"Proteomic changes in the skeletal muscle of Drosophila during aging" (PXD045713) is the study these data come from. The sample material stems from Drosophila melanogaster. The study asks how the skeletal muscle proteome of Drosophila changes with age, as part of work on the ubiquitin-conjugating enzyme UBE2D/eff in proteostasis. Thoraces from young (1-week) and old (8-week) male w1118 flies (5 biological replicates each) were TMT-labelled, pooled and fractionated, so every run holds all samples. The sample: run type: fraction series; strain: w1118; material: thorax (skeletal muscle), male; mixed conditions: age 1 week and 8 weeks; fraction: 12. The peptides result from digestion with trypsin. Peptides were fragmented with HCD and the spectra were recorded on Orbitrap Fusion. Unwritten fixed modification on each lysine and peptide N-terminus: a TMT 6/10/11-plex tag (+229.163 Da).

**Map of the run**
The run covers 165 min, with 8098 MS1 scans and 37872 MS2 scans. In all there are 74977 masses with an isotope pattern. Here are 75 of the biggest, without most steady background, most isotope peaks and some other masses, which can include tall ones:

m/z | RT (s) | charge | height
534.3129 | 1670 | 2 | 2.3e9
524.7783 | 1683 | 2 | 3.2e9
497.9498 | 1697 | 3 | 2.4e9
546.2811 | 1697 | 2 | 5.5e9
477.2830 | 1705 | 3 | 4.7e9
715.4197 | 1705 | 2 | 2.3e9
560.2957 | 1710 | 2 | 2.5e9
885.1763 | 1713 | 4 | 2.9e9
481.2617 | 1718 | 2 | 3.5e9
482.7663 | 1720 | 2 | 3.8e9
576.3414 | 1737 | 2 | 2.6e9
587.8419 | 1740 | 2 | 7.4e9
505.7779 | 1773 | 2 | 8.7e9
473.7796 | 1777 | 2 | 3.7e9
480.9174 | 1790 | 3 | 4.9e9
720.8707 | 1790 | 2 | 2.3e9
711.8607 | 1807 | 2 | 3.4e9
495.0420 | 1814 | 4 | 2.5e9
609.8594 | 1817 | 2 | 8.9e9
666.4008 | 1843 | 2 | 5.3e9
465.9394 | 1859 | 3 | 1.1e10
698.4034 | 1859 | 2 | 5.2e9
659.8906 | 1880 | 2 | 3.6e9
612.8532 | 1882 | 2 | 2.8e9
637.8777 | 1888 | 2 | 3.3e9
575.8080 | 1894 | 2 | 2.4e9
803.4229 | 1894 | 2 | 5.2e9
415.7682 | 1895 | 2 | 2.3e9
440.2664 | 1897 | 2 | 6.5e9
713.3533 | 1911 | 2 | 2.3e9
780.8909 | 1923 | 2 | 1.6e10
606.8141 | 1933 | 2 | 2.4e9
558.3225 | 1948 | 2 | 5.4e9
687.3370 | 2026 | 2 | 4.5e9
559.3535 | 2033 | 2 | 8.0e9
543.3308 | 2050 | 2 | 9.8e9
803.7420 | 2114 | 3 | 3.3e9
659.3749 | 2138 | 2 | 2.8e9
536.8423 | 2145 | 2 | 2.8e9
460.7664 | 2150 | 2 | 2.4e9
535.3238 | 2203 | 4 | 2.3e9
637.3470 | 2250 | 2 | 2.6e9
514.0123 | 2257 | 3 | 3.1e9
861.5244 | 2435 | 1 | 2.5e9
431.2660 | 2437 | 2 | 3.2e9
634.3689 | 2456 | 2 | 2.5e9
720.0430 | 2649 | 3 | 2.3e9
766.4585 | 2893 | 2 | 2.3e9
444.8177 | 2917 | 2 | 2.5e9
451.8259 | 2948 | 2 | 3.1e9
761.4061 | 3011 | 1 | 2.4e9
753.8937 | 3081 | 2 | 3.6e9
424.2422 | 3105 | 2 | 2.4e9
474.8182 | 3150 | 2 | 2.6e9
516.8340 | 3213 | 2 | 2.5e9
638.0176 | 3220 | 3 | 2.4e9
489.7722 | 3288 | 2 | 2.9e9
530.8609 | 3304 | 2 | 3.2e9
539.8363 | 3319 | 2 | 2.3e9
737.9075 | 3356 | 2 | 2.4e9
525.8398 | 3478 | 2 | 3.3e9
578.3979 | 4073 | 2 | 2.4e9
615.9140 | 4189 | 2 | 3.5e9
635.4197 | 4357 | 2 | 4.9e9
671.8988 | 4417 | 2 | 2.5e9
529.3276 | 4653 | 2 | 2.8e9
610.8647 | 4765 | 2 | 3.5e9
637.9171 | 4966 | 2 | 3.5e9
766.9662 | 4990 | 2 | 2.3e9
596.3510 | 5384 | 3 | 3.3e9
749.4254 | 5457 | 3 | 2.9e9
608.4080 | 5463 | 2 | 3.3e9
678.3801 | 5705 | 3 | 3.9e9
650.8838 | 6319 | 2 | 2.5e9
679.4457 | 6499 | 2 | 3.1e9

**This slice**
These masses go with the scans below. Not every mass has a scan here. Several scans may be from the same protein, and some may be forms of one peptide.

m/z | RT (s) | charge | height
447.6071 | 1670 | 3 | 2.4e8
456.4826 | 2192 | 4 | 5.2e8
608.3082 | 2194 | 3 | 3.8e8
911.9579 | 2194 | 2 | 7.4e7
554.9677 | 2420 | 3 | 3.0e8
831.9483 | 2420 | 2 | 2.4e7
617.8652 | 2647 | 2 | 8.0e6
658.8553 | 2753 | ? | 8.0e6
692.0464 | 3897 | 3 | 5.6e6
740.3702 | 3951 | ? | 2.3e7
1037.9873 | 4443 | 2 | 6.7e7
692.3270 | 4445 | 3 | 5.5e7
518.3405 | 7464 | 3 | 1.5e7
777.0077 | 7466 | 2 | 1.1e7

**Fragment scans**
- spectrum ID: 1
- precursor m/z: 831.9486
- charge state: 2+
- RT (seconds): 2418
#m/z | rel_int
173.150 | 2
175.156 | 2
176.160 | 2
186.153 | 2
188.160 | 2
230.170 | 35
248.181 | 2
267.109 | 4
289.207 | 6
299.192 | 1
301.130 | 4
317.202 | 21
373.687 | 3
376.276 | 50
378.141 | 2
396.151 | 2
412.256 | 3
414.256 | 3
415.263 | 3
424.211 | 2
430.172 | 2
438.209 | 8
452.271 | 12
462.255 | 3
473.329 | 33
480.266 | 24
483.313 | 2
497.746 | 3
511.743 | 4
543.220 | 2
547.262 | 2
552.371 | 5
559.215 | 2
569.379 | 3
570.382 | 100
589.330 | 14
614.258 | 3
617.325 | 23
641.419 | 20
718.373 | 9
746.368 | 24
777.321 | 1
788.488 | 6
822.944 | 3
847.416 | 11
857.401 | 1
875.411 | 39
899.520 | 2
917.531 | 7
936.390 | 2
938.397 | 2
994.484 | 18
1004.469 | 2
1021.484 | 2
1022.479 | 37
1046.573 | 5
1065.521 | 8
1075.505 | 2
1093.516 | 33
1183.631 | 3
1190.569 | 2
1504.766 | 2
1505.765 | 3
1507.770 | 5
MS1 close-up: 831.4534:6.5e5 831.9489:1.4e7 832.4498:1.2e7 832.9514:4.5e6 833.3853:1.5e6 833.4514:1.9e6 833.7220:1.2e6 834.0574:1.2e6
Possible sequences:
- SYHEEFAPPK [99%]
Fragment matches: 570.38 y3+; 376.28 y1+; 875.41 b5+; 1022.48 b6+; 230.17 cleaved tag; 473.33 y2+; 1093.52 b7+; 480.27 b2+; 746.37 b4+; 617.33 b3+; 317.20 b1+; 641.42 y4+; 994.48 a6+; 589.33 a3+; 452.27 a2+; 847.42 a5+; 718.37 a4+; 1065.52 a7+; 438.21 b5++; 917.53 y6+; 788.49 y5+; 289.21 a1+; 1046.57 y7+; 552.37 y3-H2O+; 511.74 b6++; 301.13 int(YH); 267.11 int(HE); 822.94 precursor-H2O++; 1183.63 y8+; 462.26 b2-H2O+; 1075.51 b7-H2O+; 547.26 b7++; 430.17 int(YHE); 396.15 int(HEE); 543.22 int(HEEF); 559.22 int(YHEE); 378.14 int(HEE-H2O); 1004.47 b6-H2O+; 1190.57 b8+; 899.52 y6-H2O+; 857.40 b5-H2O+

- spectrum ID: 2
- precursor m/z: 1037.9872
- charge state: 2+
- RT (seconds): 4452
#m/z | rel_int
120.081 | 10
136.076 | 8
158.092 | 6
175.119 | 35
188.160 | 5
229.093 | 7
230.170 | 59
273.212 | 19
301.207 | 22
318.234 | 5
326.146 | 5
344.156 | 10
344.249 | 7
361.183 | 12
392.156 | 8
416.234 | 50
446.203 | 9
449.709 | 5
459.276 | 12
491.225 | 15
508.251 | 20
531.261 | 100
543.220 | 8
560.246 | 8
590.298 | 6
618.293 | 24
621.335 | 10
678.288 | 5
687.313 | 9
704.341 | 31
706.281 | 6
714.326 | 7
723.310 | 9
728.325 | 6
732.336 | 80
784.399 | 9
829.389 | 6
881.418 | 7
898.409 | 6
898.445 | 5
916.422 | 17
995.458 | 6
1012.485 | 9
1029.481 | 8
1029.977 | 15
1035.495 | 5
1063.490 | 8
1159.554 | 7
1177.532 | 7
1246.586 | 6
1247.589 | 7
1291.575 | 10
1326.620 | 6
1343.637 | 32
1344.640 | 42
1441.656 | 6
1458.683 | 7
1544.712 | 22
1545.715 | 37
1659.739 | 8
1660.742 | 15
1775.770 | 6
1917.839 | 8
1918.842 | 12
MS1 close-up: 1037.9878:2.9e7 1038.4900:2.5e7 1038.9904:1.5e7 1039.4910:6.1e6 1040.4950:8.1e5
Possible sequences:
- ADDSNPSFNNYIFGER [99%]
Fragment matches: 531.26 b3+; 732.34 b5+; 230.17 cleaved tag; 416.23 b2+; 1344.64 y11+ isotope; 1545.72 y13+ isotope; 175.12 y1+; 1343.64 y11+; 704.34 a5+; 618.29 b4+; 1544.71 y13+; 301.21 b1+; 508.25 y4+; 273.21 a1+; 916.42 b7+; 1029.98 precursor-NH3++ isotope; 1660.74 y14+ isotope; 491.23 y4-NH3+; 361.18 y3+; 621.34 y5+; 1291.58 b10+; 344.16 y3-NH3+; 120.08 imm F; 1012.49 y8+; 723.31 int(PSFNNY); 784.40 y6+; 446.20 int(NPSF); 136.08 imm Y; 392.16 int(NNY); 1029.48 precursor-NH3++; 1659.74 y14+; 560.25 int(PSFNN); 1063.49 b8+; 1177.53 b9+; 1159.55 y9+; 1247.59 y10+ isotope; 714.33 b5-H2O+; 881.42 y7-NH3+; 229.09 int(NN); 158.09 y1-NH3+; 898.41 b7-H2O+; 590.30 a4+; 829.39 b6+; 1246.59 y10+; 1326.62 y11-NH3+; 995.46 y8-NH3+; 1035.50 a8+; 898.45 y7+

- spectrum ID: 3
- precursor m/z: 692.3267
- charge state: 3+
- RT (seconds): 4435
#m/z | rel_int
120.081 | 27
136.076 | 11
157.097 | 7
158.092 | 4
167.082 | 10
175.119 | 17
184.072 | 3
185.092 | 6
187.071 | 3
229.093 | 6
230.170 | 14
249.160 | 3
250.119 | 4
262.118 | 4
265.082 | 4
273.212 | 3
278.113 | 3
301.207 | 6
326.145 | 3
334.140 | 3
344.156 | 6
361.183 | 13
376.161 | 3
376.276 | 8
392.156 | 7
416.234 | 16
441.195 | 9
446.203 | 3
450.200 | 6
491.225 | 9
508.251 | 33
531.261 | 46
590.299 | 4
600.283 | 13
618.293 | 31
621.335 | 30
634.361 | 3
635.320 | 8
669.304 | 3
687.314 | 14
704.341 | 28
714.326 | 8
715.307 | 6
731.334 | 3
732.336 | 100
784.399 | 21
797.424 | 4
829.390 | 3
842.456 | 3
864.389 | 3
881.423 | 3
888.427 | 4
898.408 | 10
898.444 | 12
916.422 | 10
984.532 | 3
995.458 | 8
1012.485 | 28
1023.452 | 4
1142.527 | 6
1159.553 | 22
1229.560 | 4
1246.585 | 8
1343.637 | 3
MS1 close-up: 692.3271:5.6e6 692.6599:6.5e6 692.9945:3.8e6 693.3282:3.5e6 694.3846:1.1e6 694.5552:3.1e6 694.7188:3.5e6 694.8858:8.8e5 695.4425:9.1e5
Same neutral mass as scan 2, in a different charge state and at about the same time. The peaks in common include scan 2's y4+, y5+, y6+, y7+, y8+, y9+, y10+ and y11+.
Possible sequences:
- ADDSNPSFNNYIFGER [99%]
Fragment matches: 732.34 b5+; 531.26 b3+; 508.25 y4+; 618.29 b4+; 621.34 y5+; 704.34 a5+; 1012.49 y8+; 120.08 imm F; 1159.55 y9+; 784.40 y6+; 175.12 y1+; 416.23 b2+; 230.17 cleaved tag; 600.28 b4-H2O+; 361.18 y3+; 898.44 y7+; 136.08 imm Y; 167.08 int(PS-H2O); 916.42 b7+; 898.41 b7-H2O+; 491.23 y4-NH3+; 995.46 y8-NH3+; 1246.59 y10+; 714.33 b5-H2O+; 157.10 int(PS-CO); 392.16 int(NNY); 229.09 int(NN); 715.31 b5-NH3+; 1142.53 y9-NH3+; 301.21 b1+; 185.09 int(PS); 344.16 y3-NH3+; 1229.56 y10-NH3+; 262.12 int(FN); 888.43 a7+; 590.30 a4+; 158.09 y1-NH3+; 250.12 int(NY-CO); 881.42 y7-NH3+; 1343.64 y11+; 376.16 int(FNN); 446.20 int(NPSF); 829.39 b6+; 278.11 int(NY); 273.21 a1+; 334.14 int(FGE); 187.07 int(GE)

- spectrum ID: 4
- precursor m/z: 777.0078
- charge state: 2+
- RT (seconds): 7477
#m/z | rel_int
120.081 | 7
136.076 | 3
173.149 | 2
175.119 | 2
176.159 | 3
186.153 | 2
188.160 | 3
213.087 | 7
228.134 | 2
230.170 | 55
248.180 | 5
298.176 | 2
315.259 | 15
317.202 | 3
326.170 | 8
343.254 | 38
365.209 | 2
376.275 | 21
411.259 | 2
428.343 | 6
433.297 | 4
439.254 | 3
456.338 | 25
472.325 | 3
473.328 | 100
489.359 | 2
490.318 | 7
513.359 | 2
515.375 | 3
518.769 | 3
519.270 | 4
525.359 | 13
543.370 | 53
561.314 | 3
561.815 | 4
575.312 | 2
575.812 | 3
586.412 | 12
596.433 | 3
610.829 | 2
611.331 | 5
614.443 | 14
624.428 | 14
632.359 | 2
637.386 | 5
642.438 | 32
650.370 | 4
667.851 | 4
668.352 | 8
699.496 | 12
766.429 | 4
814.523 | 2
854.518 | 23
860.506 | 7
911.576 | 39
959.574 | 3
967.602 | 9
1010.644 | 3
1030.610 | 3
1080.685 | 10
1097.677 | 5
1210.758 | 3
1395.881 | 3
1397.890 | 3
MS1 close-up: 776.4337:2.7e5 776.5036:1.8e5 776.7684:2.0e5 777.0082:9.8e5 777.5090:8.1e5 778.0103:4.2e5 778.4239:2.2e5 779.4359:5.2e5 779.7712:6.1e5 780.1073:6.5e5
Possible sequences:
- LISVPDILPK [99%]
Fragment matches: 473.33 y2+; 230.17 cleaved tag; 543.37 b3+; 911.58 y6+; 343.25 b1+; 642.44 b4+; 456.34 b2+; 854.52 b6+; 376.28 y1+; 315.26 a1+; 624.43 b4-H2O+; 614.44 a4+; 525.36 b3-H2O+; 586.41 y3+; 699.50 y4+; 1080.69 b8+; 967.60 b7+; 326.17 int(PDI); 213.09 int(PD); 428.34 a2+; 1097.68 y8+; 439.25 int(PDIL); 1210.76 y9+; 1010.64 y7+; 515.38 a3+; 814.52 y5+

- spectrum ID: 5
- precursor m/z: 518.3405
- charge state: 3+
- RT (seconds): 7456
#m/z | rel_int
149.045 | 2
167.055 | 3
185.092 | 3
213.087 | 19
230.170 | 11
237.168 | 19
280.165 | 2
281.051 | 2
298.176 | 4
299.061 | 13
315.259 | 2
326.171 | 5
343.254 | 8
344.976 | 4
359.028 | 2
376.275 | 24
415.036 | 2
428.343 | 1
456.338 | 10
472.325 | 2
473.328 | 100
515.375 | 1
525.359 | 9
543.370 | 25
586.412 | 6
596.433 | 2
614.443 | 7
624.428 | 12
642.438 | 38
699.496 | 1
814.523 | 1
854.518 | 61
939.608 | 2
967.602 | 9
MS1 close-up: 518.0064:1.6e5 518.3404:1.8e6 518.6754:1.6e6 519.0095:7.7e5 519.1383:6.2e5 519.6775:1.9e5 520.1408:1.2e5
Same neutral mass as scan 4, at another charge and at about the same time. Recurring here: scan 4's b4+, b6+, b7+, y1+, y2+, y3+, y4+ and y5+.
Possible sequences:
- LISVPDILPK [99%]
Fragment matches: 473.33 y2+; 854.52 b6+; 642.44 b4+; 543.37 b3+; 376.28 y1+; 237.17 y2++; 213.09 int(PD); 624.43 b4-H2O+; 230.17 cleaved tag; 456.34 b2+; 967.60 b7+; 525.36 b3-H2O+; 343.25 b1+; 614.44 a4+; 586.41 y3+; 326.17 int(PDI); 185.09 int(PD-CO); 315.26 a1+; 939.61 a7+; 428.34 a2+; 699.50 y4+; 515.38 a3+; 814.52 y5+

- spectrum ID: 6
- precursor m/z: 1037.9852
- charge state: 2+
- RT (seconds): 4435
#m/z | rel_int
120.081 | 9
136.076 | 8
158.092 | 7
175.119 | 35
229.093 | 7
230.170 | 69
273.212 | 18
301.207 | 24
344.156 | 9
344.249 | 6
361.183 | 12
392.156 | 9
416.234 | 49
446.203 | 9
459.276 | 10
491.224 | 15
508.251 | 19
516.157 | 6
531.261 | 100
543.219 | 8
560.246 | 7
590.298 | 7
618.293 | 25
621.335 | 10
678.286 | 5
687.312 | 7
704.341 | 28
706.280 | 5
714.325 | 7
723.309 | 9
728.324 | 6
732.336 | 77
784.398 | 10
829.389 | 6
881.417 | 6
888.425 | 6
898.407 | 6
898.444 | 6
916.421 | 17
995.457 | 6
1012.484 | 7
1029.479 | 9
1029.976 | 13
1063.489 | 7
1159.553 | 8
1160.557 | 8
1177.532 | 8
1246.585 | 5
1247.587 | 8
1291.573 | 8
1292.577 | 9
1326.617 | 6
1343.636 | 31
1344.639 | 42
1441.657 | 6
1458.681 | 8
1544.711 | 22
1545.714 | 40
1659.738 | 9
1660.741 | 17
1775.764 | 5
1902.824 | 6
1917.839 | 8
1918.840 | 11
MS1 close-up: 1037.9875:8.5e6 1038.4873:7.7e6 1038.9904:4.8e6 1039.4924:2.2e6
Same neutral mass as scan 3, at another charge and at about the same time. Shared peaks include that scan's y4+, y5+, y6+, y7+, y8+, y9+, y10+ and y11+.
Possible sequences:
- ADDSNPSFNNYIFGER [99%]
Fragment matches: 531.26 b3+; 732.34 b5+; 230.17 cleaved tag; 416.23 b2+; 1344.64 y11+ isotope; 1545.71 y13+ isotope; 175.12 y1+; 1343.64 y11+; 704.34 a5+; 618.29 b4+; 301.21 b1+; 1544.71 y13+; 508.25 y4+; 273.21 a1+; 916.42 b7+; 1660.74 y14+ isotope; 491.22 y4-NH3+; 1029.98 precursor-NH3++ isotope; 361.18 y3+; 621.34 y5+; 784.40 y6+; 392.16 int(NNY); 1292.58 b10+ isotope; 446.20 int(NPSF); 120.08 imm F; 1659.74 y14+; 1029.48 precursor-NH3++; 723.31 int(PSFNNY); 344.16 y3-NH3+; 136.08 imm Y; 1177.53 b9+; 1160.56 y9+ isotope; 1291.57 b10+; 1159.55 y9+; 1247.59 y10+ isotope; 1012.48 y8+; 560.25 int(PSFNN); 158.09 y1-NH3+; 1063.49 b8+; 229.09 int(NN); 590.30 a4+; 714.33 b5-H2O+; 1326.62 y11-NH3+; 829.39 b6+; 881.42 y7-NH3+; 888.43 a7+; 898.41 b7-H2O+; 995.46 y8-NH3+; 898.44 y7+; 1246.59 y10+

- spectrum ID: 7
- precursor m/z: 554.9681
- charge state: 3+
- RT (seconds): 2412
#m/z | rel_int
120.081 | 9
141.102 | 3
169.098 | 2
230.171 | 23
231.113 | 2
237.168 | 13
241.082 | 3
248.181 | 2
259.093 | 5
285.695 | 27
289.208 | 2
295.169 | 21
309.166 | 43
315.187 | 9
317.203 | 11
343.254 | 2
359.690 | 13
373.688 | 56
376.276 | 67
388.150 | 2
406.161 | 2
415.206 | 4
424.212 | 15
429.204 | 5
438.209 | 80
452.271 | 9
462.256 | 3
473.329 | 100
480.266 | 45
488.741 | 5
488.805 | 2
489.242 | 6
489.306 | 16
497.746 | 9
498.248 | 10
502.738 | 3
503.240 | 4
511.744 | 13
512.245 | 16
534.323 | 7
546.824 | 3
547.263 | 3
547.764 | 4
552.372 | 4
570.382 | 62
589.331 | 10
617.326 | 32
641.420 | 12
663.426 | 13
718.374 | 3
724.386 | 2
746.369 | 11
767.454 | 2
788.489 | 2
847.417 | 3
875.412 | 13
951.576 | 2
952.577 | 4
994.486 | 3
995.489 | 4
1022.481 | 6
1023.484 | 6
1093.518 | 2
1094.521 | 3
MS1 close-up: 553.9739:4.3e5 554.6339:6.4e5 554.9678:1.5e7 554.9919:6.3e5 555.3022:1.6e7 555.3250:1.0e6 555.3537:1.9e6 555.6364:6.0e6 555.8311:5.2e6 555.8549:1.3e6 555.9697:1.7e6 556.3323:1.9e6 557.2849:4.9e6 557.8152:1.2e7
Same neutral mass as scan 1, at another charge and at about the same time. Recurring here: that scan's b6++, b7+, b7++, y1+, y2+, y3+, y4+ and y5+.
Possible sequences:
- SYHEEFAPPK [99%]
Fragment matches: 473.33 y2+; 438.21 b5++; 376.28 y1+; 570.38 y3+; 373.69 b4++; 480.27 b2+; 309.17 b3++; 617.33 b3+; 285.70 y3++; 230.17 cleaved tag; 512.25 b6++ isotope; 875.41 b5+; 237.17 y2++; 511.74 b6++; 641.42 y4+; 317.20 b1+; 746.37 b4+; 589.33 a3+; 452.27 a2+; 120.08 imm F; 1023.48 b6+ isotope; 1022.48 b6+; 259.09 int(EE); 429.20 b5-H2O++; 995.49 a6+ isotope; 552.37 y3-H2O+; 994.49 a6+; 847.42 a5+; 547.26 b7++; 141.10 int(AP-CO); 718.37 a4+; 241.08 int(EE-H2O); 502.74 b6-H2O++; 1094.52 b7+ isotope; 462.26 b2-H2O+; 406.16 int(EEF); 1093.52 b7+; 388.15 int(EEF-H2O); 289.21 a1+; 788.49 y5+; 169.10 int(AP)

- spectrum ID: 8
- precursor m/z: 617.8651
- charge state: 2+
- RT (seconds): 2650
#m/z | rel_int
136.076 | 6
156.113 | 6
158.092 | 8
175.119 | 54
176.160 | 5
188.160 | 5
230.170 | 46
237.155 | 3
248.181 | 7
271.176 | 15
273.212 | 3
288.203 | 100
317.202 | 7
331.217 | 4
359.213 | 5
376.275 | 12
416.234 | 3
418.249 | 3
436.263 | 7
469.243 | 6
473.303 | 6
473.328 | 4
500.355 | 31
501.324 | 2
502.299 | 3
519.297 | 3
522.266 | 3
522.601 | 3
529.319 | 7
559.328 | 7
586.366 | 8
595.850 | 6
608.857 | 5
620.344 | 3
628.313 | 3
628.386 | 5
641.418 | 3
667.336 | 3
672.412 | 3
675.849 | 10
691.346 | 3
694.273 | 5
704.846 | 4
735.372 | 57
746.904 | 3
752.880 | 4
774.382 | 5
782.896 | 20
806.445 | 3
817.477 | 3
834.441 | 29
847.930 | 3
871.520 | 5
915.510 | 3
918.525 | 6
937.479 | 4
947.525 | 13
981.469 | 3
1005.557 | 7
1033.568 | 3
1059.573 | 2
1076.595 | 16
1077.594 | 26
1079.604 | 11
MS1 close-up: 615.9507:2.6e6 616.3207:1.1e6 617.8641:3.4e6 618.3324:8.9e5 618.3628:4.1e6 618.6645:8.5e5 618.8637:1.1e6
Possible sequences:
- STTTDVILR [99%]
Fragment matches: 288.20 y2+; 735.37 b5+; 175.12 y1+; 230.17 cleaved tag; 500.36 y4+; 834.44 b6+; 271.18 y2-NH3+; 947.53 b7+; 158.09 y1-NH3+; 317.20 b1+; 918.53 y8+; 608.86 precursor-H2O++; 519.30 b3+; 418.25 b2+; 817.48 y7+; 620.34 b4+; 806.45 a6+

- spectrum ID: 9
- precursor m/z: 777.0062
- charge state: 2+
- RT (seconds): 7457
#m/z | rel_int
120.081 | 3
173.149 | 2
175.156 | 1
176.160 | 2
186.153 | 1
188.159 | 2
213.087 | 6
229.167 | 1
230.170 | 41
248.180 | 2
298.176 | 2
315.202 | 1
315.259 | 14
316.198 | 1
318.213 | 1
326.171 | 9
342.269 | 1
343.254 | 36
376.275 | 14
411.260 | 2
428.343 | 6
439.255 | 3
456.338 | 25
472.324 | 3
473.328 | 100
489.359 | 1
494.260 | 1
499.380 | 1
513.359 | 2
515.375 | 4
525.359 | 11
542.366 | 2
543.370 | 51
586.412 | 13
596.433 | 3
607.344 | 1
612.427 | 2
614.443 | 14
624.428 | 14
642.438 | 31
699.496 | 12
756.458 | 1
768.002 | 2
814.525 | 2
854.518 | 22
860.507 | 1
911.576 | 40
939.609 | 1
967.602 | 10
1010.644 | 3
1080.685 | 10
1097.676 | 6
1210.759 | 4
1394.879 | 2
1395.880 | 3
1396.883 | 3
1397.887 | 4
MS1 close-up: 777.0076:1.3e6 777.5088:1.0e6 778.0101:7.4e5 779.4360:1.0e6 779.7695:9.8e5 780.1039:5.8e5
Same neutral mass as scan 5, at another charge and at about the same time. The peaks in common include scan 5's b4+, b6+, b7+, y1+, y2+, y3+, y4+ and y5+.
Possible sequences:
- LISVPDILPK [99%]
Fragment matches: 473.33 y2+; 543.37 b3+; 230.17 cleaved tag; 911.58 y6+; 343.25 b1+; 642.44 b4+; 456.34 b2+; 854.52 b6+; 315.26 a1+; 614.44 a4+; 376.28 y1+; 624.43 b4-H2O+; 586.41 y3+; 699.50 y4+; 525.36 b3-H2O+; 967.60 b7+; 1080.69 b8+; 326.17 int(PDI); 1097.68 y8+; 428.34 a2+; 213.09 int(PD); 1210.76 y9+; 515.38 a3+; 1010.64 y7+; 439.26 int(PDIL); 814.53 y5+; 768.00 precursor-H2O++; 939.61 a7+

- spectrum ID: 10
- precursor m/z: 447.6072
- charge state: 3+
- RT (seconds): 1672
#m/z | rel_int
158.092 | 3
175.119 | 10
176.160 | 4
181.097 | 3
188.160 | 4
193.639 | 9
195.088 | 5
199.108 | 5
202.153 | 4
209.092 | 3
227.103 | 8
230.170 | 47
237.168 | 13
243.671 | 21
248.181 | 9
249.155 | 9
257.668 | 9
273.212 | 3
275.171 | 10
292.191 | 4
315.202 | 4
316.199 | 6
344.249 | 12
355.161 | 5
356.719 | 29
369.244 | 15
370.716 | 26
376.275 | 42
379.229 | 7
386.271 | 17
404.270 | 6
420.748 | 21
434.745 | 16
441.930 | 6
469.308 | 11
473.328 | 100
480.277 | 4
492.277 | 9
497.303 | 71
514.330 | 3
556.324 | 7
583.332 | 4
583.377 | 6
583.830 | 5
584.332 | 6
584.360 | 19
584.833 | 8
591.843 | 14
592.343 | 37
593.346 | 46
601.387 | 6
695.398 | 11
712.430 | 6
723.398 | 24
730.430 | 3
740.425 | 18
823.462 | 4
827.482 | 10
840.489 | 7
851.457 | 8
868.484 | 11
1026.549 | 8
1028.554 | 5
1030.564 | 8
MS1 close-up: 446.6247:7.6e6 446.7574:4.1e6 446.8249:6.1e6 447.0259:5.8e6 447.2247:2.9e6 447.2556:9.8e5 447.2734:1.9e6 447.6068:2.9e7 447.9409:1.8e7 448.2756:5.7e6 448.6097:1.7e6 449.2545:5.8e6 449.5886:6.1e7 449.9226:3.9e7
Possible sequences:
- RQPEQPK [99%]
Fragment matches: 473.33 y2+; 497.30 b2-NH3+; 230.17 cleaved tag; 376.28 y1+; 370.72 b4++; 723.40 b4-NH3+; 584.36 y3-NH3+; 740.43 b4+; 386.27 b1+; 434.75 b5++; 237.17 y2++; 868.48 b5+; 827.48 y5+; 249.16 b2-NH3++; 193.64 b1++; 257.67 b2++; 227.10 int(PE); 851.46 b5-NH3+; 840.49 a5+; 712.43 a4+; 601.39 y3+; 441.93 precursor-NH3+++; 583.38 y3-H2O+; 355.16 int(QPE); 199.11 int(PE-CO); 514.33 b2+; 209.09 int(PE-H2O); 730.43 y4+

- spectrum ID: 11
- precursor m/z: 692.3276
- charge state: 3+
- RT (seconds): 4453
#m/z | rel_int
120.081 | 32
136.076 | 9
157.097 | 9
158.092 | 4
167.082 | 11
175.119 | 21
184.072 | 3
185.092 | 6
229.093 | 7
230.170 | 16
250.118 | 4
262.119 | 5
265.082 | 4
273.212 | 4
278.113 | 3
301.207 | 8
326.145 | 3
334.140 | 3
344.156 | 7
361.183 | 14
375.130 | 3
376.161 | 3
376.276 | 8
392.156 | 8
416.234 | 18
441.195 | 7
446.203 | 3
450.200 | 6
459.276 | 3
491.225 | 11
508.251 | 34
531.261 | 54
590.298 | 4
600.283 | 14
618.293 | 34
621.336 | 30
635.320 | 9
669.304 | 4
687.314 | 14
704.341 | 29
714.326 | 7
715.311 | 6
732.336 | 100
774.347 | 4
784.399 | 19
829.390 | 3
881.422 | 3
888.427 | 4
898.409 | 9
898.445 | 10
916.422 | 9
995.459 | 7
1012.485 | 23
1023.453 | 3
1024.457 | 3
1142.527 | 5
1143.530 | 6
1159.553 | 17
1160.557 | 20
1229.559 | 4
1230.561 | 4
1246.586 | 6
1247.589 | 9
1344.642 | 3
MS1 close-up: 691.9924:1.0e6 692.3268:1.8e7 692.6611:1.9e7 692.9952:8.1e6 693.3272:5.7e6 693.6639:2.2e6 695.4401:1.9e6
The same neutral mass as scan 2, at another charge and at about the same time. Recurring here: scan 2's y3+, y4+, y5+, y6+, y7+, y8+, y9+ and y10+.
Possible sequences:
- ADDSNPSFNNYIFGER [99%]
Fragment matches: 732.34 b5+; 531.26 b3+; 618.29 b4+; 508.25 y4+; 120.08 imm F; 621.34 y5+; 704.34 a5+; 1012.49 y8+; 175.12 y1+; 1160.56 y9+ isotope; 784.40 y6+; 416.23 b2+; 1159.55 y9+; 230.17 cleaved tag; 361.18 y3+; 600.28 b4-H2O+; 491.23 y4-NH3+; 167.08 int(PS-H2O); 898.45 y7+; 898.41 b7-H2O+; 136.08 imm Y; 916.42 b7+; 157.10 int(PS-CO); 392.16 int(NNY); 301.21 b1+; 229.09 int(NN); 995.46 y8-NH3+; 714.33 b5-H2O+; 344.16 y3-NH3+; 185.09 int(PS); 1143.53 y9-NH3+ isotope; 715.31 b5-NH3+; 1246.59 y10+; 1142.53 y9-NH3+; 262.12 int(FN); 888.43 a7+; 158.09 y1-NH3+; 273.21 a1+; 1230.56 y10-NH3+ isotope; 590.30 a4+; 250.12 int(NY-CO); 1229.56 y10-NH3+; 278.11 int(NY); 881.42 y7-NH3+; 829.39 b6+; 446.20 int(NPSF); 334.14 int(FGE); 376.16 int(FNN)

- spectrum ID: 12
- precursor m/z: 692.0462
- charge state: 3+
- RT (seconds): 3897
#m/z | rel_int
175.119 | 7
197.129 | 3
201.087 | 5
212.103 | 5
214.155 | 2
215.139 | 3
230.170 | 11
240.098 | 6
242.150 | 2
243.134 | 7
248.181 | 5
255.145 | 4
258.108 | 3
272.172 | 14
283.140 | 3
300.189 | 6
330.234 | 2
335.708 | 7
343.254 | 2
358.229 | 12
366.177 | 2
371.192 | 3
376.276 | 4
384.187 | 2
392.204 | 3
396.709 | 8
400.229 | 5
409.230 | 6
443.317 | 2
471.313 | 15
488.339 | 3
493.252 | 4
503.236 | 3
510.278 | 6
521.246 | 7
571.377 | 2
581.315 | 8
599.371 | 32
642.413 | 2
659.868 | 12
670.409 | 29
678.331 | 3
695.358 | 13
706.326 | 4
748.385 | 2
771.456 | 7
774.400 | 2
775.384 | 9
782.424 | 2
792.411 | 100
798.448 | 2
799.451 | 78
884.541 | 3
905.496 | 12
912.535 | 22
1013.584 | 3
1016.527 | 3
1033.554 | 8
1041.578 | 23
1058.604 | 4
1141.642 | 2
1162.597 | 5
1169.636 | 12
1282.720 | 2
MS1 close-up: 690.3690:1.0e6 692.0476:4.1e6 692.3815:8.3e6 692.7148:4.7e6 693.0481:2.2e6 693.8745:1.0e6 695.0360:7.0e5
Possible sequences:
- QLQAELEQLPNATHPR [99%]
Fragment matches: 792.41 y7+; 799.45 b5+; 599.37 b3+; 670.41 b4+; 1041.58 b7+; 912.54 b6+; 471.31 b2+; 272.17 y2+; 695.36 y6+; 1169.64 b8+; 905.50 y8+; 358.23 b1+; 230.17 cleaved tag; 775.38 y7-NH3+; 1033.55 y9+; 581.32 y5+; 396.71 y7++; 771.46 a5+; 521.25 int(PNATH); 243.13 int(EL); 175.12 y1+; 510.28 y4+; 240.10 int(EQ-H2O); 409.23 y3+; 1162.60 y10+; 212.10 int(PN); 201.09 int(AE); 493.25 y4-NH3+; 255.15 y2-NH3+; 215.14 int(EL-CO); 258.11 int(EQ); 283.14 int(PNA); 1016.53 y9-NH3+; 678.33 y6-NH3+; 884.54 a6+; 1013.58 a7+; 392.20 y3-NH3+; 371.19 int(LEQ); 384.19 int(PNAT); 774.40 y7-H2O+; 642.41 a4+; 571.38 a3+; 782.42 b5-NH3+; 1141.64 a8+; 214.16 int(LQ-CO); 330.23 a1+; 443.32 a2+; 1282.72 b9+; 242.15 int(LQ)

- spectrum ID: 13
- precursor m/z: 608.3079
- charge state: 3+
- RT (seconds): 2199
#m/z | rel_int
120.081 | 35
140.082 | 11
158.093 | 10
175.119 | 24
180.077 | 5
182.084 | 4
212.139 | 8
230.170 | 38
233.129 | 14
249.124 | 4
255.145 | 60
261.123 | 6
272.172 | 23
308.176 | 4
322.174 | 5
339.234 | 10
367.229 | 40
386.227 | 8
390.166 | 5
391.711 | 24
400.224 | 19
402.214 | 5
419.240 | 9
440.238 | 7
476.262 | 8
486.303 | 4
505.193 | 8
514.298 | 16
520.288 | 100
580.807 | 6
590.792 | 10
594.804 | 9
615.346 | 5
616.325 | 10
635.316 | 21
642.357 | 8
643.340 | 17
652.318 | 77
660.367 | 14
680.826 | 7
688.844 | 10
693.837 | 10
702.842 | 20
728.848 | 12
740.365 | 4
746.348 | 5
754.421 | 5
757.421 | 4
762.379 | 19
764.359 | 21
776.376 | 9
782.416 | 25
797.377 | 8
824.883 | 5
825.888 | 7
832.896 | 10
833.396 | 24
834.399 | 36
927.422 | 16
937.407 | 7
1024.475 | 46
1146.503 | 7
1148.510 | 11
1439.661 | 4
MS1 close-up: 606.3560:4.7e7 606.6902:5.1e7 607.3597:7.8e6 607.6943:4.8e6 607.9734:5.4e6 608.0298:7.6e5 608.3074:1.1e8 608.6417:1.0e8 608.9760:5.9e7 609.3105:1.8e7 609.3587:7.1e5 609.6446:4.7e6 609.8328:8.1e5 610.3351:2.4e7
Possible sequences:
- HFERPYEDTFPR [99%]
Fragment matches: 520.29 y4+; 652.32 b8++; 255.15 y2-NH3+; 1024.48 y8+; 367.23 b1+; 230.17 cleaved tag; 120.08 imm F; 782.42 b4-NH3+; 175.12 y1+; 391.71 b4-NH3++; 272.17 y2+; 635.32 y5+; 764.36 y6+; 702.84 b9++; 400.22 b4++; 643.34 b3+; 927.42 y7+; 514.30 b2+; 233.13 int(PY-CO); 728.85 y11++; 339.23 a1+; 590.79 y9++; 158.09 y1-NH3+; 693.84 b9-H2O++; 776.38 b10++; 594.80 b7++; 419.24 y3+; 505.19 int(PYED); 440.24 b5-NH3++; 261.12 int(PY); 322.17 b3++; 746.35 y6-H2O+; 390.17 int(PYE); 402.21 y3-NH3+; 615.35 a3+; 1439.66 y11-NH3+; 486.30 a2+; 249.12 int(TF)

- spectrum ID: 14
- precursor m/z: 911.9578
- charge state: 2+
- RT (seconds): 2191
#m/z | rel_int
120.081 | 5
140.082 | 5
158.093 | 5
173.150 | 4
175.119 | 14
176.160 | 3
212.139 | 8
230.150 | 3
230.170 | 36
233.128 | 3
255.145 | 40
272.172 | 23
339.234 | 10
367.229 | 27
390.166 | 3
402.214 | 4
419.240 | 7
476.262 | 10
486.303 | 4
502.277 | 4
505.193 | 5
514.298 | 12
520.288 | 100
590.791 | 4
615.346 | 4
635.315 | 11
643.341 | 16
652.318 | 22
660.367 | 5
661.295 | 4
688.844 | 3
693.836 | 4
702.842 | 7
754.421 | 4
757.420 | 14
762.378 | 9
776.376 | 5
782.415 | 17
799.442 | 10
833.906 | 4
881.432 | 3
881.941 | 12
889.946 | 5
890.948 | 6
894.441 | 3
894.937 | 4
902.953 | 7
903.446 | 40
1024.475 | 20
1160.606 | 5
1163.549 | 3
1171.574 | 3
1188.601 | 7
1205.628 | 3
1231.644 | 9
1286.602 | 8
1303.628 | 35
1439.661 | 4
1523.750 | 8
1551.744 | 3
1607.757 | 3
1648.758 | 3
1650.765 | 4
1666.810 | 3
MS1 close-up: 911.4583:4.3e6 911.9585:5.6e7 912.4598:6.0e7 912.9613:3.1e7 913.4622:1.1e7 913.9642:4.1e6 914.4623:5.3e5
The same neutral mass as scan 13, at another charge and at about the same time. Shared peaks include that scan's b10++, y1+, y2+, y3+, y4+, y5+, y8+ and y9++.
Possible sequences:
- HFERPYEDTFPR [99%]
Fragment matches: 520.29 y4+; 903.45 precursor-NH3++; 255.15 y2-NH3+; 230.17 cleaved tag; 1303.63 b8+; 367.23 b1+; 272.17 y2+; 652.32 b8++; 1024.48 y8+; 782.42 b4-NH3+; 643.34 b3+; 175.12 y1+; 514.30 b2+; 635.32 y5+; 799.44 b4+; 339.23 a1+; 1286.60 b8-NH3+; 1523.75 a10+; 419.24 y3+; 702.84 b9++; 902.95 precursor-H2O++; 1188.60 b7+; 120.08 imm F; 776.38 b10++; 505.19 int(PYED); 158.09 y1-NH3+; 1160.61 a7+; 1439.66 y11-NH3+; 402.21 y3-NH3+; 615.35 a3+; 693.84 b9-H2O++; 486.30 a2+; 502.28 y4-H2O+; 590.79 y9++; 1163.55 y9-NH3+; 1551.74 b10+; 390.17 int(PYE); 1171.57 b7-NH3+

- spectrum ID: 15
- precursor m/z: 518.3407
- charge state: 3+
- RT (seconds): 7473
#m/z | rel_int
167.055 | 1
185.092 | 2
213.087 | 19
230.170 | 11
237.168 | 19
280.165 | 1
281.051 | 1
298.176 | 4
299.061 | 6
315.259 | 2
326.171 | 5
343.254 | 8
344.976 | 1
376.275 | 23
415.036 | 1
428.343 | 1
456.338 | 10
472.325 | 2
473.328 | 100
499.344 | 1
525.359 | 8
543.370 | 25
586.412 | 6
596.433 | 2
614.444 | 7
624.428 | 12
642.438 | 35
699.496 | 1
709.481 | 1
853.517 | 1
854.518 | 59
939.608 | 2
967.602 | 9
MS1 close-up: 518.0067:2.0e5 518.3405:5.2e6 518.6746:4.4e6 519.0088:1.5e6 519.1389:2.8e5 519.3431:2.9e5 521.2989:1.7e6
Same precursor as scan 5 and at about the same time. Recurring here: that scan's b4+, b6+, b7+, y1+, y2+, y2++, y3+ and y4+.
Possible sequences:
- LISVPDILPK [99%]
Fragment matches: 473.33 y2+; 854.52 b6+; 642.44 b4+; 543.37 b3+; 376.28 y1+; 237.17 y2++; 213.09 int(PD); 624.43 b4-H2O+; 230.17 cleaved tag; 456.34 b2+; 967.60 b7+; 525.36 b3-H2O+; 343.25 b1+; 614.44 a4+; 586.41 y3+; 326.17 int(PDI); 315.26 a1+; 185.09 int(PD-CO); 939.61 a7+; 428.34 a2+; 699.50 y4+

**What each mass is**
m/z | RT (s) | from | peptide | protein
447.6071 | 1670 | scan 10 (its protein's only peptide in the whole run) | RQPEQPK | RpL21 (rests on one peptide)
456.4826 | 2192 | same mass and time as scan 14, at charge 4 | HFERPYEDTFPR | Uncharacterized protein, isoform L (H9XVM9)
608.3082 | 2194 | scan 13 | HFERPYEDTFPR | Uncharacterized protein, isoform L (H9XVM9)
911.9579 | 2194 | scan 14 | HFERPYEDTFPR | Uncharacterized protein, isoform L (H9XVM9)
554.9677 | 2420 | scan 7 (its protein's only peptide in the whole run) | SYHEEFAPPK | Ak2 (rests on one peptide)
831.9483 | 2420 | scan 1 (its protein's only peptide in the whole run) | SYHEEFAPPK | Ak2 (rests on one peptide)
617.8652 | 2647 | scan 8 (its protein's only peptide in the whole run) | STTTDVILR | wfs1 (rests on one peptide)
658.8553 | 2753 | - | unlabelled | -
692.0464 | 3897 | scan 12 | QLQAELEQLPNATHPR | SerRS-m
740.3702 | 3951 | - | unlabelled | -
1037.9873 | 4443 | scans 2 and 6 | ADDSNPSFNNYIFGER | Uncharacterized protein, isoform L (H9XVM9)
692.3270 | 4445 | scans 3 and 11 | ADDSNPSFNNYIFGER | Uncharacterized protein, isoform L (H9XVM9)
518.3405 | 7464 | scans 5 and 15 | LISVPDILPK | SerRS-m
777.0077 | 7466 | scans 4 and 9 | LISVPDILPK | SerRS-m

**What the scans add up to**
- Scans 2, 3, 6, 11, 13 and 14: 2 peptides of Uncharacterized protein, isoform L (Dmel\CG1674, H9XVM9). These scans cover residues 593-608 and 737-748 of its 905 residues.
- Scans 4, 5, 9, 12 and 15: 2 peptides of serine--tRNA ligase (SerRS-m, Q9VF85). These scans cover residues 77-92 and 172-181 of its 417 residues.